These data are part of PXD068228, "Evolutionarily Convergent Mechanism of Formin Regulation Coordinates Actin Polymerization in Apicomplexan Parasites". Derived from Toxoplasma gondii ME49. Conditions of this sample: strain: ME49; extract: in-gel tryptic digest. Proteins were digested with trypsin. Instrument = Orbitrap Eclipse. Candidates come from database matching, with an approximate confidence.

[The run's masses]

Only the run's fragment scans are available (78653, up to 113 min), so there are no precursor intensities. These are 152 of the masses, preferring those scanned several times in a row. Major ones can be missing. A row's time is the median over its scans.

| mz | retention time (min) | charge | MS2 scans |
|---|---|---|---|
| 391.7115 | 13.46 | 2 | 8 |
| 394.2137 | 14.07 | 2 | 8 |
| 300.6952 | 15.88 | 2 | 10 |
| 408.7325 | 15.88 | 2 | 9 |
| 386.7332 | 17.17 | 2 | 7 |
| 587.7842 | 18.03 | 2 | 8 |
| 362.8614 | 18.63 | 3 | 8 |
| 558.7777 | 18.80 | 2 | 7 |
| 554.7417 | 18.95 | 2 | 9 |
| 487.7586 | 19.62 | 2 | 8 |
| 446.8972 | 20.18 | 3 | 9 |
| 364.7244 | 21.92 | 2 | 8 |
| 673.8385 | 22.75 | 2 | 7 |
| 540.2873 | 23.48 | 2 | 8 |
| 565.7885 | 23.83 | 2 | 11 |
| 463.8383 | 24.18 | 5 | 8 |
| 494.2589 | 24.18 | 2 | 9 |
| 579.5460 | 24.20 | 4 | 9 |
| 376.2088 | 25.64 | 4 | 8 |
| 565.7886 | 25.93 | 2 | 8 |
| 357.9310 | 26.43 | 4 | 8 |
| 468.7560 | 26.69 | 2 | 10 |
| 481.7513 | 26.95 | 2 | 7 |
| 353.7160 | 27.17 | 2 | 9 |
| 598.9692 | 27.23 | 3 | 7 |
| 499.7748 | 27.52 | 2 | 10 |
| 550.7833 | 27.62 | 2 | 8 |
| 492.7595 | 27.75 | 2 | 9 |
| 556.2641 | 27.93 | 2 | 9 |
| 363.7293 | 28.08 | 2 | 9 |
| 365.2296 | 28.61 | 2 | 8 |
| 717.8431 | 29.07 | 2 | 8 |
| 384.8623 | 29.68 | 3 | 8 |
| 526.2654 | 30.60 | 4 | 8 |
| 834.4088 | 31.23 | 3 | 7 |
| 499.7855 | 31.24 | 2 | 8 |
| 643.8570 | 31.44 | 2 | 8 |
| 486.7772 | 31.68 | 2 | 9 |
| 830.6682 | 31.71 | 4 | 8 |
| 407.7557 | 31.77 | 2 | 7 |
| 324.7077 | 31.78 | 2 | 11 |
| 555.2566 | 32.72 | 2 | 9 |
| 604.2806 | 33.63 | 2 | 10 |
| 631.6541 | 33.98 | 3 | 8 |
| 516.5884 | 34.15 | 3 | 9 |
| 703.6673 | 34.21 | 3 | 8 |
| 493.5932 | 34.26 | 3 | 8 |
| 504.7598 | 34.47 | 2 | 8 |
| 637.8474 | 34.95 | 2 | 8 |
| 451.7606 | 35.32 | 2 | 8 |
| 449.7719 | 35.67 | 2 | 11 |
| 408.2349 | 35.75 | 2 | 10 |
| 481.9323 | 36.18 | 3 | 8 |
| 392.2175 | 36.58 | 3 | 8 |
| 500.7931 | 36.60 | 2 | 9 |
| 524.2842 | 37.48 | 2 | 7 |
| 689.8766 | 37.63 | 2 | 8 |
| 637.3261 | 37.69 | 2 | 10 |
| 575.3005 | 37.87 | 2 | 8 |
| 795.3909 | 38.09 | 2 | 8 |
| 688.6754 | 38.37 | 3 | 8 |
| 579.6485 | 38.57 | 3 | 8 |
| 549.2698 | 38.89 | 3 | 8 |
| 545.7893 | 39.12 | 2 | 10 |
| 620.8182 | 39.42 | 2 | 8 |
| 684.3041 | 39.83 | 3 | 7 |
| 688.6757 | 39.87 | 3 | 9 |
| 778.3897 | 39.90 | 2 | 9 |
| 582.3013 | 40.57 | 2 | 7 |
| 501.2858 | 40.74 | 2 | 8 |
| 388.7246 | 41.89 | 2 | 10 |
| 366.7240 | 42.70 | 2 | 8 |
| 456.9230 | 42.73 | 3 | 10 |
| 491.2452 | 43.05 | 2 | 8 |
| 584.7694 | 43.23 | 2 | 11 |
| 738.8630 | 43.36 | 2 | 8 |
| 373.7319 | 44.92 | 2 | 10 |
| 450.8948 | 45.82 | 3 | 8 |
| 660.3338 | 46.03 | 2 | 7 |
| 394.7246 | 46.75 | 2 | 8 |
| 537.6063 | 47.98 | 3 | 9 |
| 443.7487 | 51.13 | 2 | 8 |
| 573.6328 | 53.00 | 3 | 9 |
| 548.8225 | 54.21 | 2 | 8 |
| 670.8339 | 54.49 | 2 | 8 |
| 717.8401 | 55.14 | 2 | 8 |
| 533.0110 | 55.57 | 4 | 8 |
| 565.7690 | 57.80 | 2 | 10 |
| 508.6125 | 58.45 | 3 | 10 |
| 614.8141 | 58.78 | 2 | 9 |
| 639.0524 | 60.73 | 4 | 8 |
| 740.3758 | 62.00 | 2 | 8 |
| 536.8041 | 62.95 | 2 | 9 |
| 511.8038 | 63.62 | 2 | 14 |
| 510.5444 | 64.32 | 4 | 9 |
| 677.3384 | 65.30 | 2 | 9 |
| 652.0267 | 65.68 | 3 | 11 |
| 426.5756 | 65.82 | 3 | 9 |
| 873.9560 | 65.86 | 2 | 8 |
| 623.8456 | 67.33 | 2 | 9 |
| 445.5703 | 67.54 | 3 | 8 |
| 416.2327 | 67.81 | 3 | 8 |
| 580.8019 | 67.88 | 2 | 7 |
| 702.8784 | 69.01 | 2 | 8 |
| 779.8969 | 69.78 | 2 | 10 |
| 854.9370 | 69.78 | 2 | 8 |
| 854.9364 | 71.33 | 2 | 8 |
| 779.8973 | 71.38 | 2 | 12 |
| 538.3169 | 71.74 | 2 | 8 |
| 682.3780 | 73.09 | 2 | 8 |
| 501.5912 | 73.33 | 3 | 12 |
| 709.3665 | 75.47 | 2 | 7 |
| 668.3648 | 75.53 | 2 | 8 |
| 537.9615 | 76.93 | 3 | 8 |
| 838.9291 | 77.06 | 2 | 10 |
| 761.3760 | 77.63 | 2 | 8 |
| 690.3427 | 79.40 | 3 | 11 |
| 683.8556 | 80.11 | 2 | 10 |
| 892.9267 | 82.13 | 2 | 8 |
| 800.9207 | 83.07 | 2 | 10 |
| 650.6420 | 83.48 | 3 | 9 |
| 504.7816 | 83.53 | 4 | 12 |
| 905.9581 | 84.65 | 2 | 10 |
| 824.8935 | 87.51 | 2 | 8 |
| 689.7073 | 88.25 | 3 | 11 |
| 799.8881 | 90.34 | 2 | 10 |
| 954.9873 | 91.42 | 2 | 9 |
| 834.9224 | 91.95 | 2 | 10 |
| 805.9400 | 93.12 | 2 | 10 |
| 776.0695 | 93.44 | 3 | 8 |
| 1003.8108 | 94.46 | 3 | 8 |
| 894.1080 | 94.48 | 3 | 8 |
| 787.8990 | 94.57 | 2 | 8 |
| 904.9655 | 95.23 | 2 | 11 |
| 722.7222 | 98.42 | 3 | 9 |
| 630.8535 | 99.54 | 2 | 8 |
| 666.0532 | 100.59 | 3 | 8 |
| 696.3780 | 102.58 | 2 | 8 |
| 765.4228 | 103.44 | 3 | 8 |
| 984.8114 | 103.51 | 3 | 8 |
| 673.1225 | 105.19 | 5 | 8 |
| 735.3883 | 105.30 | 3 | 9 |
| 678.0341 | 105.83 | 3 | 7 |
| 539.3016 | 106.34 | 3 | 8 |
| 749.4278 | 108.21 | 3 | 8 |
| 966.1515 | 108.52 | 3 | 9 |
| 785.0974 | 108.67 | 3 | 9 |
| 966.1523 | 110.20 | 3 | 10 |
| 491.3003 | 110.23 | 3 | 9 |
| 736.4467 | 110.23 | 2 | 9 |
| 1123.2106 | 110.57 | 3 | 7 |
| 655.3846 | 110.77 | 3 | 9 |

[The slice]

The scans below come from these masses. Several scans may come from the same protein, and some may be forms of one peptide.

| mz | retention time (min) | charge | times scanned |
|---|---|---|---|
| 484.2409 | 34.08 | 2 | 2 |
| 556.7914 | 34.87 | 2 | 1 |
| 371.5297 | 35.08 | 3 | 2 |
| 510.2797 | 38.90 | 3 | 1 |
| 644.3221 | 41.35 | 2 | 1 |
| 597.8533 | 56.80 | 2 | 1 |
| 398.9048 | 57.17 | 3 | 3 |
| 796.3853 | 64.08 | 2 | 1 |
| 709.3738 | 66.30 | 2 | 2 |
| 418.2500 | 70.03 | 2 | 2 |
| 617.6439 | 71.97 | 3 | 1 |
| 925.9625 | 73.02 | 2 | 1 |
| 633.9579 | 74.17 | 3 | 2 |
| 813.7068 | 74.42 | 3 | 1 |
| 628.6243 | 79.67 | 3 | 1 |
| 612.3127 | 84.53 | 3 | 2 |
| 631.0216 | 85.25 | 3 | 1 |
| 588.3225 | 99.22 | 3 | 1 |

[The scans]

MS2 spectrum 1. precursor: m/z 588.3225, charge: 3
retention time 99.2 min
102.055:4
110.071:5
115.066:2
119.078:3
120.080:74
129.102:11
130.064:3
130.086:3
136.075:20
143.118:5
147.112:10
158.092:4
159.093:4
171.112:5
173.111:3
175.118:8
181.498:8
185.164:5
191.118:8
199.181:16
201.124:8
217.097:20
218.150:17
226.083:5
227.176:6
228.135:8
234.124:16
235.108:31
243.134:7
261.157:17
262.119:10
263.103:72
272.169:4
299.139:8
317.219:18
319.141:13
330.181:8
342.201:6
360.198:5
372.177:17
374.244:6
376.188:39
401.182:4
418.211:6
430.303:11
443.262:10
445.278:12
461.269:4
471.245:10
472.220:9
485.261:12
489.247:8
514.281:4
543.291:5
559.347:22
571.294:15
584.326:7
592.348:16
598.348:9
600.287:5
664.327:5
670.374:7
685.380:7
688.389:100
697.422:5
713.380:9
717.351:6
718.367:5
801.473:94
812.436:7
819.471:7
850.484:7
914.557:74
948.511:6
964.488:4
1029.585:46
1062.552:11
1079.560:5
ID: NFGVAVINENLFALNK
Certainty: confident
Next best: none
Source protein: Pyrophosphate--fructose 6-phosphate 1-phosphotransferase (PFKII, A0A125YKV6)
Fragment ions: 102.055 [immonium E]; 120.080 [immonium F]; 129.102 [y1-18]; 130.086 [y1-17]; 147.112 [y1]; 228.135 [int GVA]; 234.124 [a2]; 261.157 [y2]; 262.119 [b2]; 319.141 [b3]; 374.244 [y3]; 401.182 [b4-17]; 418.211 [b4]; 445.278 [y4]; 472.220 [b5-17]; 489.247 [b5]; 571.294 [b6-17]; 592.348 [y5]; 819.471 [y7]; 948.511 [y8]; 1062.552 [y9]

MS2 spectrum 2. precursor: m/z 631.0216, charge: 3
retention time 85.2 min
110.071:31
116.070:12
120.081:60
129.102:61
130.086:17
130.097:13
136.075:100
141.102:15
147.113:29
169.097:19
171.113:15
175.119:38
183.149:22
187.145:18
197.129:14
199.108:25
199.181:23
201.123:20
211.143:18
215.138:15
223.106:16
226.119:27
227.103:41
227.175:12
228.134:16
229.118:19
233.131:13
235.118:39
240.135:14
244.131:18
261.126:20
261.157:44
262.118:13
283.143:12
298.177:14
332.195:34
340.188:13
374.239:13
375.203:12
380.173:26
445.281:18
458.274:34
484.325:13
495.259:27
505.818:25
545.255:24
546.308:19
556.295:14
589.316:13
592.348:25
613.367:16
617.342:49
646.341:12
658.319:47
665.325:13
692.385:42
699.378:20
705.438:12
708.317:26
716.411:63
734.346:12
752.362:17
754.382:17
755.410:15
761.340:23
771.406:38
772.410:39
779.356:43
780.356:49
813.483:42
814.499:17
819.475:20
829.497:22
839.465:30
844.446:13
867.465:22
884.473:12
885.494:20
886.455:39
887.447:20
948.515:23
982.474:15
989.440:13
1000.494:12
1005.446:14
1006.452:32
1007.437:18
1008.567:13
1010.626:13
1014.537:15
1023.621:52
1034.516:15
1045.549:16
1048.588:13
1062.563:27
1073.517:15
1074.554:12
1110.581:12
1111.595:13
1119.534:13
Compared with scan 1, the neutral mass is about 128.10 Da heavier. The peaks in common include scan 1's y1, y2, y3, y4, y5, y7, y8 and y9. Shifted by that mass: scan 1's b4 to 546.308 (b5 here), b5 to 617.342 (b6 here).
ID: KNFGVAVINENLFALNK
Certainty: confident
Next best: none
Source protein: Pyrophosphate--fructose 6-phosphate 1-phosphotransferase (PFKII, A0A125YKV6)
Fragment ions: 120.081 [immonium F]; 129.102 [y1-18]; 130.086 [y1-17]; 147.113 [y1]; 226.119 [b2-17]; 228.134 [int GVA]; 244.131 [y2-17]; 261.157 [y2]; 332.195 [int LFA]; 374.239 [y3]; 375.203 [int NLF]; 445.281 [y4]; 546.308 [b5]; 592.348 [y5]; 617.342 [b6]; 699.378 [b7-17]; 705.438 [y6]; 716.411 [b7]; 819.475 [y7]; 829.497 [b8]; 948.515 [y8]; 1062.563 [y9]

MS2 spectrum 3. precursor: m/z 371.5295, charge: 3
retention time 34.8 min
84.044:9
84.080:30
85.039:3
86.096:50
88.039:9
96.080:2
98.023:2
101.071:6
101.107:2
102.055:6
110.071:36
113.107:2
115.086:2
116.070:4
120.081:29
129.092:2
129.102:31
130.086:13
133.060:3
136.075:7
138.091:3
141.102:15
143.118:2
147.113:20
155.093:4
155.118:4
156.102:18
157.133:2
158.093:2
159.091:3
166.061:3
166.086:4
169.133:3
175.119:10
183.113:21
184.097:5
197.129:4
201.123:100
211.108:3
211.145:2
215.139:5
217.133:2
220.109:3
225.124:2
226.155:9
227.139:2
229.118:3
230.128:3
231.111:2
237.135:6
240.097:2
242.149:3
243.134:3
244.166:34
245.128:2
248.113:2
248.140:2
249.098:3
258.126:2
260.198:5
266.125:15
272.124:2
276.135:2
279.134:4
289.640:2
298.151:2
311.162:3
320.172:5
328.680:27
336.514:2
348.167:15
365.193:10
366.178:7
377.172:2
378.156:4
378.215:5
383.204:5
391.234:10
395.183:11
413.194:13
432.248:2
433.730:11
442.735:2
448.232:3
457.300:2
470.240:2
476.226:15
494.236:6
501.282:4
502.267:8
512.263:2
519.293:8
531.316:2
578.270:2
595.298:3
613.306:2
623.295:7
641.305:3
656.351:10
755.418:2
ID: DIEVHQFPK
Certainty: confident
Next best: none
Source protein: Pyrophosphate--fructose 6-phosphate 1-phosphotransferase (PFKII, A0A125YKV6)
Fragment ions: 84.044 [immonium E-18]; 84.080 [immonium K-17]; 86.096 [immonium L/I]; 88.039 [a1]; 101.071 [immonium Q]; 101.107 [immonium K]; 102.055 [immonium E]; 110.071 [immonium H]; 120.081 [immonium F]; 129.102 [y1-18]; 130.086 [y1-17]; 147.113 [y1]; 201.123 [a2]; 211.108 [b2-18]; 215.139 [int IE-28]; 217.133 [int FP-28]; 225.124 [int IE-18]; 226.155 [y2-18]; 227.139 [y2-17]; 229.118 [b2]; 237.135 [int VH]; 243.134 [int IE]; 244.166 [y2]; 245.128 [int FP]; 248.140 [int QF-28]; 266.125 [int HQ]; 276.135 [int QF]; 328.680 [y5^2]; 348.167 [int EVH-18]; 365.193 [int VHQ]; 366.178 [int EVH]; 378.215 [y6^2]; 391.234 [y3]; 413.194 [int HQF]; 433.730 [y7-18^2]; 442.735 [y7^2]; 494.236 [int EVHQ]; 501.282 [y4-18]; 502.267 [y4-17]; 512.263 [int VHQF]; 519.293 [y4]; 656.351 [y5]; 755.418 [y6]

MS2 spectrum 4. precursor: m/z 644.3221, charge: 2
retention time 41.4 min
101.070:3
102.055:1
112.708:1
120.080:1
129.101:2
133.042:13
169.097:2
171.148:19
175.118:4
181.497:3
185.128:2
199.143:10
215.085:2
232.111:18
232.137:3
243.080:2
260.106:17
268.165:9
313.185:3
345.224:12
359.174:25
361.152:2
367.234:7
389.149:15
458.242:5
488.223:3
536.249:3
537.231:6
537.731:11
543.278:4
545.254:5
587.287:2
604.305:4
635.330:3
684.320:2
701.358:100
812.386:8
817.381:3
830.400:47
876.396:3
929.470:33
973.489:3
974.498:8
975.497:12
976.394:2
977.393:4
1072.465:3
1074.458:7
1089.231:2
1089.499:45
ID: VVC(+57.02)VEPSGDLGR
Certainty: confident
Next best: none
Source protein: Pyrophosphate--fructose 6-phosphate 1-phosphotransferase (PFKII, A0A125YKV6)
Fragment ions: 102.055 [immonium E]; 133.042 [immonium C(cam)]; 171.148 [a2]; 175.118 [y1]; 199.143 [b2]; 232.111 [int VC(+57.02)-28]; 232.137 [y2]; 260.106 [int VC(+57.02)]; 345.224 [y3]; 359.174 [b3]; 389.149 [int C(+57.02)VE]; 458.242 [b4]; 536.249 [y10-18^2]; 545.254 [y10^2]; 587.287 [b5]; 604.305 [y6]; 701.358 [y7]; 812.386 [y8-18]; 830.400 [y8]; 929.470 [y9]; 1072.465 [y10-17]; 1089.499 [y10]

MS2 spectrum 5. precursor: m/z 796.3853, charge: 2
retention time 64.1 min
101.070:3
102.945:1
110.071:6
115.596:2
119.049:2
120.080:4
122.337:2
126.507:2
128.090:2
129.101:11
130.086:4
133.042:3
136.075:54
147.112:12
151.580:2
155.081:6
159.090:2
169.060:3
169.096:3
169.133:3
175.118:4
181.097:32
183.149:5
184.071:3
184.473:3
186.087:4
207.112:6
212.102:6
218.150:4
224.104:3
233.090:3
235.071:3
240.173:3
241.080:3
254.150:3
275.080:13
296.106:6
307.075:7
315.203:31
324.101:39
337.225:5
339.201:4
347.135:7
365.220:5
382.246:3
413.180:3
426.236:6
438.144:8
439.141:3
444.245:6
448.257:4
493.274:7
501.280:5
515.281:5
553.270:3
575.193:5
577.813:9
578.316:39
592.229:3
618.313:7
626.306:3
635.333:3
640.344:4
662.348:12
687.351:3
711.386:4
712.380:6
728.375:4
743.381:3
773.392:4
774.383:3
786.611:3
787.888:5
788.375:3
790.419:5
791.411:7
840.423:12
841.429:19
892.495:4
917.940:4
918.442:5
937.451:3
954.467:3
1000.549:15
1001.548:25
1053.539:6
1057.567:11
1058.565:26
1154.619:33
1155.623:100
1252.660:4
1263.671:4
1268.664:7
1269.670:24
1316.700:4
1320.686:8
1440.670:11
ID: YC(+57.02)NPGPLQFAEPAK
Certainty: confident
Next best: none
Source protein: Pyrophosphate--fructose 6-phosphate 1-phosphotransferase (PFKII, A0A125YKV6)
Fragment ions: 101.070 [immonium Q]; 120.080 [immonium F]; 129.101 [y1-18]; 130.086 [y1-17]; 133.042 [immonium C(cam)]; 136.075 [immonium Y]; 147.112 [y1]; 218.150 [y2]; 296.106 [a2]; 315.203 [y3]; 324.101 [b2]; 339.201 [int PLQ]; 365.220 [int PGPL]; 426.236 [y4-18]; 438.144 [b3]; 444.245 [y4]; 493.274 [int PGPLQ]; 515.281 [y5]; 575.193 [b5-17]; 577.813 [y11^2]; 640.344 [int PGPLQF]; 662.348 [y6]; 1000.549 [y9]; 1057.567 [y10]; 1154.619 [y11]; 1268.664 [y12]

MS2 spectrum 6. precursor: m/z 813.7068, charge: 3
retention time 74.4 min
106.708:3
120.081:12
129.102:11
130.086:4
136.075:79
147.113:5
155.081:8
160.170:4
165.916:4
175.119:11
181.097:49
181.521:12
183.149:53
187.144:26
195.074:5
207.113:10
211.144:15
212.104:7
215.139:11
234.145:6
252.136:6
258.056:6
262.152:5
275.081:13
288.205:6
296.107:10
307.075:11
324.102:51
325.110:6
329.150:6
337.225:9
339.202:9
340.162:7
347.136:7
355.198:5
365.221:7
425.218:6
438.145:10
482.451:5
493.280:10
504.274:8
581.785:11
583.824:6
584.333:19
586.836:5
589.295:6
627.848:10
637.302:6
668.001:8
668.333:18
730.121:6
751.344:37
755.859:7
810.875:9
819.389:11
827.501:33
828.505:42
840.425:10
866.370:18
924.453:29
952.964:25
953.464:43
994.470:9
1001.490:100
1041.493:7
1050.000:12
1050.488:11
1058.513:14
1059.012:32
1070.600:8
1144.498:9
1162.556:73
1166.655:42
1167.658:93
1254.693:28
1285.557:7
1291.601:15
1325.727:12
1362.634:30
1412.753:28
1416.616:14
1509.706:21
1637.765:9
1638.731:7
Compared with scan 5, the neutral mass is about 847.34 Da heavier. Shared peaks include scan 5's b2 and b3. Moved by the same mass: scan 5's y1 to 994.470 (y7 here), y3 to 1162.556 (y9 here), y4 to 1291.601 (y10 here), y5 to 1362.634 (y11 here), y6 to 1509.706 (y12 here).
ID: YC(+57.02)NPGPLQFAEPAKDYYYSR
Certainty: confident
Next best: none
Source protein: Pyrophosphate--fructose 6-phosphate 1-phosphotransferase (PFKII, A0A125YKV6)
Fragment ions: 120.081 [immonium F]; 136.075 [immonium Y]; 155.081 [int PG]; 175.119 [y1]; 183.149 [int PL-28]; 211.144 [int PL]; 212.104 [int NP]; 252.136 [int PGP]; 262.152 [y2]; 275.081 [int C(+57.02)N]; 296.107 [a2]; 324.102 [b2]; 339.202 [int PLQ]; 365.221 [int PGPL]; 425.218 [y3]; 438.145 [b3]; 493.280 [int PGPLQ]; 581.785 [y9^2]; 637.302 [y10-18^2]; 668.001 [y17^3]; 668.333 [y17^3 iso1]; 751.344 [y5]; 810.875 [y13-17^2]; 819.389 [y13^2]; 866.370 [y6]; 924.453 [y15^2]; 952.964 [y16^2]; 953.464 [y16^2 iso1]; 994.470 [y7]; 1001.490 [y17^2]; 1050.000 [y18-17^2]; 1058.513 [y18^2]; 1059.012 [y18^2 iso1]; 1162.556 [y9]; 1291.601 [y10]; 1362.634 [y11]; 1509.706 [y12]; 1637.765 [y13]

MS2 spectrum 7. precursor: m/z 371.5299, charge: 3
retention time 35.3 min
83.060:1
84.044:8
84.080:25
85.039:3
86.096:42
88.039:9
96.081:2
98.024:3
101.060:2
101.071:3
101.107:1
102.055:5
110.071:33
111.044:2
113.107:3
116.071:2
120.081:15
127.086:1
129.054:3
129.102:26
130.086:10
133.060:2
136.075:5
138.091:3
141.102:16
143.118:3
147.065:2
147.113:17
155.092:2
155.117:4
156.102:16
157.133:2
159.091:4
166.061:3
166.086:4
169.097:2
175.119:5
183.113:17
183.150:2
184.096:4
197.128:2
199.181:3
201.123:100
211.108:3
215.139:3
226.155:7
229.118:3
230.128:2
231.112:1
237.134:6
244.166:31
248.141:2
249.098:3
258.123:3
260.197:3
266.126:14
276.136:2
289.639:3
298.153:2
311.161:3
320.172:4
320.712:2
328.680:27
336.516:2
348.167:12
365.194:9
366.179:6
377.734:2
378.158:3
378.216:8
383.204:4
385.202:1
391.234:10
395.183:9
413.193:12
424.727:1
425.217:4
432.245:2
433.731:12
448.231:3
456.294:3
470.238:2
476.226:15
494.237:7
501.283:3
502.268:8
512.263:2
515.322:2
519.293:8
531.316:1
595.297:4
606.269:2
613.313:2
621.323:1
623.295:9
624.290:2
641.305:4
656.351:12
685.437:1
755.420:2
The same precursor as scan 3 and at about the same time. The peaks in common include scan 3's y1, y2, y3, y4, y5, y5^2, y6 and y6^2.
ID: DIEVHQFPK
Certainty: confident
Next best: none
Source protein: Pyrophosphate--fructose 6-phosphate 1-phosphotransferase (PFKII, A0A125YKV6)
Fragment ions: 84.044 [immonium E-18]; 84.080 [immonium K-17]; 86.096 [immonium L/I]; 88.039 [a1]; 101.071 [immonium Q]; 101.107 [immonium K]; 102.055 [immonium E]; 110.071 [immonium H]; 120.081 [immonium F]; 129.102 [y1-18]; 130.086 [y1-17]; 147.113 [y1]; 201.123 [a2]; 211.108 [b2-18]; 226.155 [y2-18]; 229.118 [b2]; 237.134 [int VH]; 244.166 [y2]; 248.141 [int QF-28]; 266.126 [int HQ]; 276.136 [int QF]; 328.680 [y5^2]; 348.167 [int EVH-18]; 365.194 [int VHQ]; 366.179 [int EVH]; 378.216 [y6^2]; 391.234 [y3]; 413.193 [int HQF]; 433.731 [y7-18^2]; 494.237 [int EVHQ]; 501.283 [y4-18]; 502.268 [y4-17]; 512.263 [int VHQF]; 519.293 [y4]; 656.351 [y5]; 755.420 [y6]

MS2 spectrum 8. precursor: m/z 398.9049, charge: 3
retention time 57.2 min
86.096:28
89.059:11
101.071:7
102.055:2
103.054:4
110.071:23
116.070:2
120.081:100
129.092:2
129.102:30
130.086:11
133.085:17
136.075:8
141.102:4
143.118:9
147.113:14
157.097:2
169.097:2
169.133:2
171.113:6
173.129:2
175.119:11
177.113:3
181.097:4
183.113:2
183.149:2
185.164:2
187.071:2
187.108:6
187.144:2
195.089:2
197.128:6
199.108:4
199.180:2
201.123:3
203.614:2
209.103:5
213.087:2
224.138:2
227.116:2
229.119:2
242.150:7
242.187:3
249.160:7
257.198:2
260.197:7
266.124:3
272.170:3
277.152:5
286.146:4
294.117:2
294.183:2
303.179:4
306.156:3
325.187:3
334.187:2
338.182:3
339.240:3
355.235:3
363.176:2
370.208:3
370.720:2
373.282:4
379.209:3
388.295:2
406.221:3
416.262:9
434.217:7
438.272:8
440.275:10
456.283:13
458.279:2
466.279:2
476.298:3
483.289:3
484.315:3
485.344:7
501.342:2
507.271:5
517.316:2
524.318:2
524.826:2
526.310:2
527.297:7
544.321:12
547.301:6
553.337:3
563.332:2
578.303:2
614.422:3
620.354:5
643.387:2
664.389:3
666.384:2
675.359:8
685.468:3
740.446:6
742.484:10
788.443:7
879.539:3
ID: FPAHGALQLLK
Certainty: confident
Next best: none
Source protein: Pyrophosphate--fructose 6-phosphate 1-phosphotransferase (PFKII, A0A125YKV6)
Fragment ions: 86.096 [immonium L/I]; 101.071 [immonium Q]; 110.071 [immonium H]; 120.081 [immonium F]; 129.102 [y1-18]; 130.086 [y1-17]; 147.113 [y1]; 187.144 [y3^2]; 227.116 [b4^2]; 242.150 [int GAL]; 242.187 [y2-18]; 260.197 [y2]; 266.124 [int AHG]; 306.156 [int PAH]; 355.235 [int LQL]; 363.176 [int PAHG]; 370.208 [int GALQ]; 373.282 [y3]; 379.209 [int HGAL]; 434.217 [int PAHGA]; 440.275 [y8^2]; 484.315 [y4-17]; 501.342 [y4]; 524.318 [y10^2]; 547.301 [int PAHGAL]; 614.422 [y5]; 685.468 [y6]; 742.484 [y7]; 879.539 [y8]

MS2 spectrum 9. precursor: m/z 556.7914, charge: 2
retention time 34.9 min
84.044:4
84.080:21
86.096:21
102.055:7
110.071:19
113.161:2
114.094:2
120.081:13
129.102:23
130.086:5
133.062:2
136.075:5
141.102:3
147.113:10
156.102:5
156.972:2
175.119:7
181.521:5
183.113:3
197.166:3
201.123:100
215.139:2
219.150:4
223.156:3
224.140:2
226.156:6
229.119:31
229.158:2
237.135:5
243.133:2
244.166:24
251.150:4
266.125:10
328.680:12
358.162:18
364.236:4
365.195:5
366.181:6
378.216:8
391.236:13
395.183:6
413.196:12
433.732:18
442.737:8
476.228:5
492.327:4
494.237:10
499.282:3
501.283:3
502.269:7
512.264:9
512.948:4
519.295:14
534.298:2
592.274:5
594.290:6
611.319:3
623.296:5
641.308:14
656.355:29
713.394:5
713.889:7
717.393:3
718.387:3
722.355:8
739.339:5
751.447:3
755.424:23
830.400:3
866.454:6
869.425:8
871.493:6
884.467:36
Same neutral mass as scan 7, in a different charge state and at about the same time. The peaks in common include scan 7's y1, y2, y3, y4, y5, y5^2, y6 and y6^2.
ID: DIEVHQFPK
Certainty: confident
Next best: none
Source protein: Pyrophosphate--fructose 6-phosphate 1-phosphotransferase (PFKII, A0A125YKV6)
Fragment ions: 84.044 [immonium E-18]; 84.080 [immonium K-17]; 86.096 [immonium L/I]; 102.055 [immonium E]; 110.071 [immonium H]; 120.081 [immonium F]; 129.102 [y1-18]; 130.086 [y1-17]; 147.113 [y1]; 201.123 [a2]; 226.156 [y2-18]; 229.119 [b2]; 237.135 [int VH]; 244.166 [y2]; 266.125 [int HQ]; 328.680 [y5^2]; 358.162 [b3]; 365.195 [int VHQ]; 366.181 [int EVH]; 378.216 [y6^2]; 391.236 [y3]; 413.196 [int HQF]; 433.732 [y7-18^2]; 442.737 [y7^2]; 494.237 [int EVHQ]; 499.282 [y8^2]; 501.283 [y4-18]; 502.269 [y4-17]; 512.264 [int VHQF]; 519.295 [y4]; 594.290 [b5]; 656.355 [y5]; 722.355 [b6]; 755.424 [y6]; 866.454 [y7-18]; 869.425 [b7]; 884.467 [y7]

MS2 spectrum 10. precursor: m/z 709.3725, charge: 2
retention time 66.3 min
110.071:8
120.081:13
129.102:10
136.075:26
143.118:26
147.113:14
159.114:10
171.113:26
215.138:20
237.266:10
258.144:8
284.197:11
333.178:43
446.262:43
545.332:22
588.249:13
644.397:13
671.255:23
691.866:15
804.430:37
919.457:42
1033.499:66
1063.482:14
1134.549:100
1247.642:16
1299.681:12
ID: GLLTNDC(+57.02)VVIGEK
Certainty: confident
Next best: none
Source protein: Pyrophosphate--fructose 6-phosphate 1-phosphotransferase (PFKII, A0A125YKV6)
Fragment ions: 129.102 [y1-18]; 143.118 [a2]; 147.113 [y1]; 171.113 [b2]; 215.138 [int LT]; 258.144 [y2-18]; 284.197 [b3]; 333.178 [y3]; 446.262 [y4]; 545.332 [y5]; 644.397 [y6]; 804.430 [y7]; 919.457 [y8]; 1033.499 [y9]; 1134.549 [y10]; 1247.642 [y11]

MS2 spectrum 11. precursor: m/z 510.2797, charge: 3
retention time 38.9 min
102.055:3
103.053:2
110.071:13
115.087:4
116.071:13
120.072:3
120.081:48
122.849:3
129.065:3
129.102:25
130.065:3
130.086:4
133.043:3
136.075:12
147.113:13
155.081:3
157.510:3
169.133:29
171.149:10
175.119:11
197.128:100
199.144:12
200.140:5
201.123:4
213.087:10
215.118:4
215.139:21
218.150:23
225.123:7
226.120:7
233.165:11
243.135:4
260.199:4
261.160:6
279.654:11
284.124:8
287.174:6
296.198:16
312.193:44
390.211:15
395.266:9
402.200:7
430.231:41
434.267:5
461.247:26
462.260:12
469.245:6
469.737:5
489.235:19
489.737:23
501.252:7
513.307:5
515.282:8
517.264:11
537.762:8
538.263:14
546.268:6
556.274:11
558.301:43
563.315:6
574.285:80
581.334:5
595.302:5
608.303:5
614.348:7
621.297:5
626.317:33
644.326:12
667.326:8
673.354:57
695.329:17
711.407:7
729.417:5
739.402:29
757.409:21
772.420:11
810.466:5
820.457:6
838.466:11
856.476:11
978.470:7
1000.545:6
ID: ELTGKDIVVGSPDAK
Certainty: confident
Next best: none
Source protein: Pyrophosphate--fructose 6-phosphate 1-phosphotransferase (PFKII, A0A125YKV6)
Fragment ions: 102.055 [a1]; 129.102 [y1-18]; 130.086 [y1-17]; 147.113 [y1]; 200.140 [y2-18]; 201.123 [y2-17]; 215.139 [a2]; 218.150 [y2]; 225.123 [b2-18]; 243.135 [b2]; 284.124 [int PDA]; 287.174 [int TGK]; 402.200 [int TGKD]; 430.231 [y4]; 517.264 [y5]; 556.274 [y6-18]; 574.285 [y6]; 626.317 [b6-18]; 644.326 [b6]; 673.354 [y7]; 729.417 [a7]; 739.402 [b7-18]; 757.409 [b7]; 772.420 [y8]; 838.466 [b8-18]; 856.476 [b8]; 1000.545 [y10]

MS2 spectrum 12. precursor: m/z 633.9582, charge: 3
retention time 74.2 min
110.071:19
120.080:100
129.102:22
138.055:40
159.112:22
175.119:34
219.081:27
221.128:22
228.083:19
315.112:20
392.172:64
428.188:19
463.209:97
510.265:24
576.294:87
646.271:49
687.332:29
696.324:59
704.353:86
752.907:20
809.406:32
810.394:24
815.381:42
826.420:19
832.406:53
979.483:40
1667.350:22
ID: AM(+15.99)C(+57.02)PGISSTFQQLAGC(+57.02)R
Certainty: confident
Next best: none
Source protein: Pyrophosphate--fructose 6-phosphate 1-phosphotransferase (PFKII, A0A125YKV6)
Fragment ions: 120.080 [immonium F]; 175.119 [y1]; 219.081 [b2]; 315.112 [b3-64]; 392.172 [y3]; 463.209 [y4]; 576.294 [y5]; 646.271 [b6]; 687.332 [y6-17]; 704.353 [y6]; 815.381 [y7-17]; 832.406 [y7]; 979.483 [y8]

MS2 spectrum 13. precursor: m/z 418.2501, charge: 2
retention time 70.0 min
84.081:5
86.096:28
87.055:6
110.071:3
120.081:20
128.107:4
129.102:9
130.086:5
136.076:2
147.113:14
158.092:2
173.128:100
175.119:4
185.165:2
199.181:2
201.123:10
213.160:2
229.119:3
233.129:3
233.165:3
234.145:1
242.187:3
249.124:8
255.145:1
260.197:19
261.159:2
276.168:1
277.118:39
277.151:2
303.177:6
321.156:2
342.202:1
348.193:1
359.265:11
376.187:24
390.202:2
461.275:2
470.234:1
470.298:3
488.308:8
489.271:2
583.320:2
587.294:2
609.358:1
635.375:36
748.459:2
ID: SLFEVLK
Certainty: confident
Next best: none
Source protein: Pyrophosphate--fructose 6-phosphate 1-phosphotransferase (PFKII, A0A125YKV6)
Fragment ions: 84.081 [immonium K-17]; 86.096 [immonium L/I]; 120.081 [immonium F]; 129.102 [y1-18]; 130.086 [y1-17]; 147.113 [y1]; 173.128 [a2]; 185.165 [int VL-28]; 201.123 [b2]; 213.160 [int VL]; 229.119 [int EV]; 233.165 [int LF-28]; 242.187 [y2-18]; 249.124 [int FE-28]; 260.197 [y2]; 261.159 [int LF]; 277.118 [int FE]; 342.202 [int EVL]; 348.193 [b3]; 359.265 [y3]; 376.187 [int FEV]; 390.202 [int LFE]; 470.298 [y4-18]; 488.308 [y4]; 489.271 [int LFEV]; 635.375 [y5]; 748.459 [y6]

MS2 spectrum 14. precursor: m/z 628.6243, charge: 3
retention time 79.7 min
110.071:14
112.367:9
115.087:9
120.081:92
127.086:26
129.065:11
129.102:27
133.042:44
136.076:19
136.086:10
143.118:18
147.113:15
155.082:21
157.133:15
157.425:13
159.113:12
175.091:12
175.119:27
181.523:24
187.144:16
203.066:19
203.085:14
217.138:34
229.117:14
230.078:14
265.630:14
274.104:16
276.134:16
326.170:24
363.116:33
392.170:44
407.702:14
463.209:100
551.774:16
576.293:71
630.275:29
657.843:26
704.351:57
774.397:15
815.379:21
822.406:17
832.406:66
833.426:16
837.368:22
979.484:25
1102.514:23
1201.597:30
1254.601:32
Against scan 12, the neutral mass is about 16.00 Da lighter. Recurring here: that scan's y1, y3, y4, y5, y6, y7 and y8. Moved by the same mass: scan 12's b2 to 203.085, b6 to 630.275.
ID: AMC(+57.02)PGISSTFQQLAGC(+57.02)R
Certainty: confident
Next best: none
Source protein: Pyrophosphate--fructose 6-phosphate 1-phosphotransferase (PFKII, A0A125YKV6)
Fragment ions: 120.081 [immonium F]; 127.086 [int PG-28]; 129.065 [int AG]; 133.042 [immonium C(cam)]; 155.082 [int PG]; 175.091 [a2]; 175.119 [y1]; 203.085 [b2]; 276.134 [int FQ]; 363.116 [b3]; 392.170 [y3]; 463.209 [y4]; 576.293 [y5]; 630.275 [b6]; 704.351 [y6]; 815.379 [y7-17]; 832.406 [y7]; 979.484 [y8]; 1254.601 [y11]

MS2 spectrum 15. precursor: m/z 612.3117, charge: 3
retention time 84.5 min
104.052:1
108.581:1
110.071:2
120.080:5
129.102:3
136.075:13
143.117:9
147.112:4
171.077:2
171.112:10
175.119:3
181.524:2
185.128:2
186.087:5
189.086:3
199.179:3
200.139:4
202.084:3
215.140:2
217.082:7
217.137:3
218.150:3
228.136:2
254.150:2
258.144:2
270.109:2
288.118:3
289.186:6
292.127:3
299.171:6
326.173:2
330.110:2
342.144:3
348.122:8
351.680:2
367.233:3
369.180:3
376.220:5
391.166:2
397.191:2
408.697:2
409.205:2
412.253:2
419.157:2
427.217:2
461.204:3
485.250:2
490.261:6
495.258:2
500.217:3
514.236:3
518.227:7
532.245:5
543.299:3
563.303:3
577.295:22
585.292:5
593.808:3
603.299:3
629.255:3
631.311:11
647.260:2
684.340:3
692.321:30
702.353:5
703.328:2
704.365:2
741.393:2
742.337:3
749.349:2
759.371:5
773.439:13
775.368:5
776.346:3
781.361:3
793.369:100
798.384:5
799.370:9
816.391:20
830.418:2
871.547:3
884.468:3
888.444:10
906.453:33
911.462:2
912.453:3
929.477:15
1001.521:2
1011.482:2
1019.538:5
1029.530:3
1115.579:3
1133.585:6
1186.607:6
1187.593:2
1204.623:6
ID: VASEMIANLLTDSNSAAK
Certainty: confident
Next best: none
Source protein: Pyrophosphate--fructose 6-phosphate 1-phosphotransferase (PFKII, A0A125YKV6)
Fragment ions: 104.052 [immonium M]; 129.102 [y1-18]; 143.117 [a2]; 147.112 [y1]; 171.112 [b2]; 185.128 [int IA]; 186.087 [int AN]; 189.086 [int SE-28]; 200.139 [y2-18]; 202.084 [int SN]; 215.140 [int LT]; 217.082 [int SE]; 218.150 [y2]; 228.136 [int NL]; 258.144 [b3]; 270.109 [int ASE-18]; 288.118 [int ASE]; 289.186 [y3]; 299.171 [int IAN]; 330.110 [int SEM-18]; 348.122 [int SEM]; 369.180 [b4-18]; 376.220 [y4]; 397.191 [y8^2]; 412.253 [int IANL]; 419.157 [int ASEM]; 461.204 [int SEMI]; 490.261 [y5]; 500.217 [b5-18]; 518.227 [b5]; 577.295 [y6]; 593.808 [y12-18^2]; 631.311 [b6]; 684.340 [b7-18]; 692.321 [y7]; 702.353 [b7]; 775.368 [y8-18]; 776.346 [y8-17]; 793.369 [y8]; 798.384 [b8-18]; 799.370 [b8-17]; 816.391 [b8]; 888.444 [y9-18]; 906.453 [y9]; 911.462 [b9-18]; 912.453 [b9-17]; 929.477 [b9]; 1001.521 [y10-18]; 1019.538 [y10]; 1115.579 [y11-18]; 1133.585 [y11]; 1186.607 [y12-18]; 1187.593 [y12-17]; 1204.623 [y12]

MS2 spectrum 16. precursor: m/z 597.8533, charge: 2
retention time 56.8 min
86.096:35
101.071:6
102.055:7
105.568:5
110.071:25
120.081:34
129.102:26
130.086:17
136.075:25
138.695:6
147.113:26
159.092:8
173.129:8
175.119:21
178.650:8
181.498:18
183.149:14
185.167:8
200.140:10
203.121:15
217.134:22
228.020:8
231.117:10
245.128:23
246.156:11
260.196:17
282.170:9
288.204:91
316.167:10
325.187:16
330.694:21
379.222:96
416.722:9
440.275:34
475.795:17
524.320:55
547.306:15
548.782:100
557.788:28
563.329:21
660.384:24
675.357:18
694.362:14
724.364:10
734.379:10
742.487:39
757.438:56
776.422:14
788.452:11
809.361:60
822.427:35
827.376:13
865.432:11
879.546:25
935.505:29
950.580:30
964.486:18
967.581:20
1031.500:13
Same neutral mass as scan 8, at another charge and at about the same time. Recurring here: scan 8's y1, y2, y7, y8, y8^2 and y10^2.
ID: FPAHGALQLLK
Certainty: confident
Next best: none
Source protein: Pyrophosphate--fructose 6-phosphate 1-phosphotransferase (PFKII, A0A125YKV6)
Fragment ions: 86.096 [immonium L/I]; 101.071 [immonium Q]; 110.071 [immonium H]; 120.081 [immonium F]; 129.102 [y1-18]; 130.086 [y1-17]; 147.113 [y1]; 217.134 [a2]; 245.128 [b2]; 260.196 [y2]; 316.167 [b3]; 440.275 [y8^2]; 475.795 [y9^2]; 524.320 [y10^2]; 694.362 [b7]; 742.487 [y7]; 822.427 [b8]; 879.546 [y8]; 935.505 [b9]; 950.580 [y9]

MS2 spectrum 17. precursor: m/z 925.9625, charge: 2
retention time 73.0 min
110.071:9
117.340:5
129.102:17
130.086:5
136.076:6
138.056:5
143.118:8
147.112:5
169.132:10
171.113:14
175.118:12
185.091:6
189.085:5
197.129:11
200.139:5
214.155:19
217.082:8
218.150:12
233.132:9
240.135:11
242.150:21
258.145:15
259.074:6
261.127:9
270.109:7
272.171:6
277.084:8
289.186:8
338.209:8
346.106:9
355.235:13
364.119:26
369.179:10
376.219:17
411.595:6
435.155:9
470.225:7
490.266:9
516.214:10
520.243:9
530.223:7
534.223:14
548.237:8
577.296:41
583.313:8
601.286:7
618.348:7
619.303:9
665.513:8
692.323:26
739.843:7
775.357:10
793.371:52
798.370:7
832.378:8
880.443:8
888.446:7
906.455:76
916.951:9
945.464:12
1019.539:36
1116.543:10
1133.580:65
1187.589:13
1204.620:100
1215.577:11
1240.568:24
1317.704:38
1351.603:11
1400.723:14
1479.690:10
Relative to scan 15, this peptide measures about 16.00 Da heavier. Shared peaks include that scan's y5, y6, y7, y8, y9, y10, y11 and y12. Shifted by that mass: scan 15's b5 to 534.223, b8 to 832.378, b9 to 945.464.
ID: VASEM(+15.99)IANLLTDSNSAAK
Certainty: confident
Next best: none
Source protein: Pyrophosphate--fructose 6-phosphate 1-phosphotransferase (PFKII, A0A125YKV6)
Fragment ions: 129.102 [y1-18]; 130.086 [y1-17]; 143.118 [a2]; 147.112 [y1]; 171.113 [b2]; 200.139 [y2-18]; 217.082 [int SE]; 218.150 [y2]; 233.132 [int M(+15.99)I-28]; 240.135 [b3-18]; 258.145 [b3]; 259.074 [int EM(+15.99)-18]; 261.127 [int M(+15.99)I]; 277.084 [int EM(+15.99)]; 289.186 [y3]; 346.106 [int SEM(+15.99)-18]; 364.119 [int SEM(+15.99)]; 369.179 [b4-18]; 376.219 [y4]; 435.155 [int ASEM(+15.99)]; 470.225 [b5-64]; 490.266 [y5]; 516.214 [b5-18]; 534.223 [b5]; 577.296 [y6]; 583.313 [b6-64]; 692.323 [y7]; 775.357 [y8-18]; 793.371 [y8]; 832.378 [b8]; 888.446 [y9-18]; 906.455 [y9]; 916.951 [precursor-18^2]; 945.464 [b9]; 1019.539 [y10]; 1116.543 [y11-17]; 1133.580 [y11]; 1187.589 [y12-17]; 1204.620 [y12]; 1317.704 [y13]

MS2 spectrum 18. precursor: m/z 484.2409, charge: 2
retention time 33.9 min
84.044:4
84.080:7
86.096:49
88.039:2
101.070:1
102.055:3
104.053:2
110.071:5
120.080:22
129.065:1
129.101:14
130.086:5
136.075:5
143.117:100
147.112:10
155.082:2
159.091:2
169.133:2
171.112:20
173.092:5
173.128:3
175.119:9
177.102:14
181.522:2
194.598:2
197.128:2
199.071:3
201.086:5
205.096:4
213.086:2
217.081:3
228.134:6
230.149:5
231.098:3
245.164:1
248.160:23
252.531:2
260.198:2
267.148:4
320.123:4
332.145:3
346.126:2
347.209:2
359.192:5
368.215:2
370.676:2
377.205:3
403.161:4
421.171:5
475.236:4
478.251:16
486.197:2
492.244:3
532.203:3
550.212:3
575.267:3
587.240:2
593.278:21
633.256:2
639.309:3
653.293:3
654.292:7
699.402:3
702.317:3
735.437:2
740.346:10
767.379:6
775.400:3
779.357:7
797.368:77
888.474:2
ID: GLGFDTETK
Certainty: confident
Next best: none
Source protein: Pyrophosphate--fructose 6-phosphate 1-phosphotransferase (PFKII, A0A125YKV6)
Fragment ions: 84.044 [immonium E-18]; 84.080 [immonium K-17]; 86.096 [immonium L/I]; 88.039 [immonium D]; 102.055 [immonium E]; 120.080 [immonium F]; 129.101 [y1-18]; 130.086 [y1-17]; 143.117 [a2]; 147.112 [y1]; 171.112 [b2]; 177.102 [int GF-28]; 199.071 [int DT-18]; 205.096 [int GF]; 213.086 [int TE-18]; 217.081 [int DT]; 228.134 [b3]; 230.149 [y2-18]; 231.098 [int TE]; 248.160 [y2]; 320.123 [int GFD]; 332.145 [int TET]; 346.126 [int DTE]; 359.192 [y3-18]; 370.676 [y6^2]; 377.205 [y3]; 421.171 [int GFDT]; 475.236 [precursor-18^2]; 478.251 [y4]; 575.267 [y5-18]; 593.278 [y5]; 740.346 [y6]; 779.357 [y7-18]; 797.368 [y7]

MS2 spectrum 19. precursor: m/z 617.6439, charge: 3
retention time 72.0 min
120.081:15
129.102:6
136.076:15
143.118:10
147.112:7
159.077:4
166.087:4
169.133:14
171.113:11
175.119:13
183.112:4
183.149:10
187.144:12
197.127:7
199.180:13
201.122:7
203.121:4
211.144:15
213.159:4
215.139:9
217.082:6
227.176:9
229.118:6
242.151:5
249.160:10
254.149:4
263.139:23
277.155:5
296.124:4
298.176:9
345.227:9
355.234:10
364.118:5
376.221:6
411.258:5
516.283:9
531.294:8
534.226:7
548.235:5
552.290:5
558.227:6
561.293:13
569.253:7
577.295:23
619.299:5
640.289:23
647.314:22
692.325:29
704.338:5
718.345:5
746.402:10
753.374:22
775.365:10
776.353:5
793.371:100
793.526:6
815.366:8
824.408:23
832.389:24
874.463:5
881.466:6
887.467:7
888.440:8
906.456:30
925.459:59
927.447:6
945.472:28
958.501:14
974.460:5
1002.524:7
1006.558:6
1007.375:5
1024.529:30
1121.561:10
Same neutral mass as scan 17, at another charge. Recurring here: scan 17's b8, b9, y1, y4, y6, y7, y8 and y9.
ID: VASEM(+15.99)IANLLTDSNSAAK
Certainty: confident
Next best: none
Source protein: Pyrophosphate--fructose 6-phosphate 1-phosphotransferase (PFKII, A0A125YKV6)
Fragment ions: 129.102 [y1-18]; 143.118 [a2]; 147.112 [y1]; 171.113 [b2]; 201.122 [y2-17]; 364.118 [int SEM(+15.99)]; 376.221 [y4]; 534.226 [b5]; 577.295 [y6]; 647.314 [b6]; 692.325 [y7]; 718.345 [b7]; 775.365 [y8-18]; 776.353 [y8-17]; 793.371 [y8]; 815.366 [b8-17]; 832.389 [b8]; 888.440 [y9-18]; 906.456 [y9]; 945.472 [b9]; 1002.524 [y10-17]

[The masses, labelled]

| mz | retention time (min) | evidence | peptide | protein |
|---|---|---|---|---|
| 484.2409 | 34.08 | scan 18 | GLGFDTETK | PFKII |
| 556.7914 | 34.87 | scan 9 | DIEVHQFPK | PFKII |
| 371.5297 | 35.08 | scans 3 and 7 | DIEVHQFPK | PFKII |
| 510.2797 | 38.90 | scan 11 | ELTGKDIVVGSPDAK | PFKII |
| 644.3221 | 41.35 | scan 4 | VVC(+57.02)VEPSGDLGR | PFKII |
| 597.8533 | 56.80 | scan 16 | FPAHGALQLLK | PFKII |
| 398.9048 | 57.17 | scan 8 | FPAHGALQLLK | PFKII |
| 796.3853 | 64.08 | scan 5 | YC(+57.02)NPGPLQFAEPAK | PFKII |
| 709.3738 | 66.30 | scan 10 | GLLTNDC(+57.02)VVIGEK | PFKII |
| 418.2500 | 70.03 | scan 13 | SLFEVLK | PFKII |
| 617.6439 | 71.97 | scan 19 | VASEM(+15.99)IANLLTDSNSAAK | PFKII |
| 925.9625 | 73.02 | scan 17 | VASEM(+15.99)IANLLTDSNSAAK | PFKII |
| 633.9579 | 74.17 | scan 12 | AM(+15.99)C(+57.02)PGISSTFQQLAGC(+57.02)R | PFKII |
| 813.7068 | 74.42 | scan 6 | YC(+57.02)NPGPLQFAEPAKDYYYSR | PFKII |
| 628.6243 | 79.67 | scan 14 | AMC(+57.02)PGISSTFQQLAGC(+57.02)R | PFKII |
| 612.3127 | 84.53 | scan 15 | VASEMIANLLTDSNSAAK | PFKII |
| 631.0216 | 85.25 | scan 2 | KNFGVAVINENLFALNK | PFKII |
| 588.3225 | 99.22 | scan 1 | NFGVAVINENLFALNK | PFKII |

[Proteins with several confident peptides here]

- Scans 1, 2, 3, 4, 5, 6, 7, 8, 9, 10, 11, 12, 13, 14, 15, 16, 17, 18 and 19: 13 peptides of Pyrophosphate--fructose 6-phosphate 1-phosphotransferase (PFKII, A0A125YKV6). These scans cover residues 715-727, 798-879, 935-951, 1013-1021 and 1183-1209 of its 1225 residues.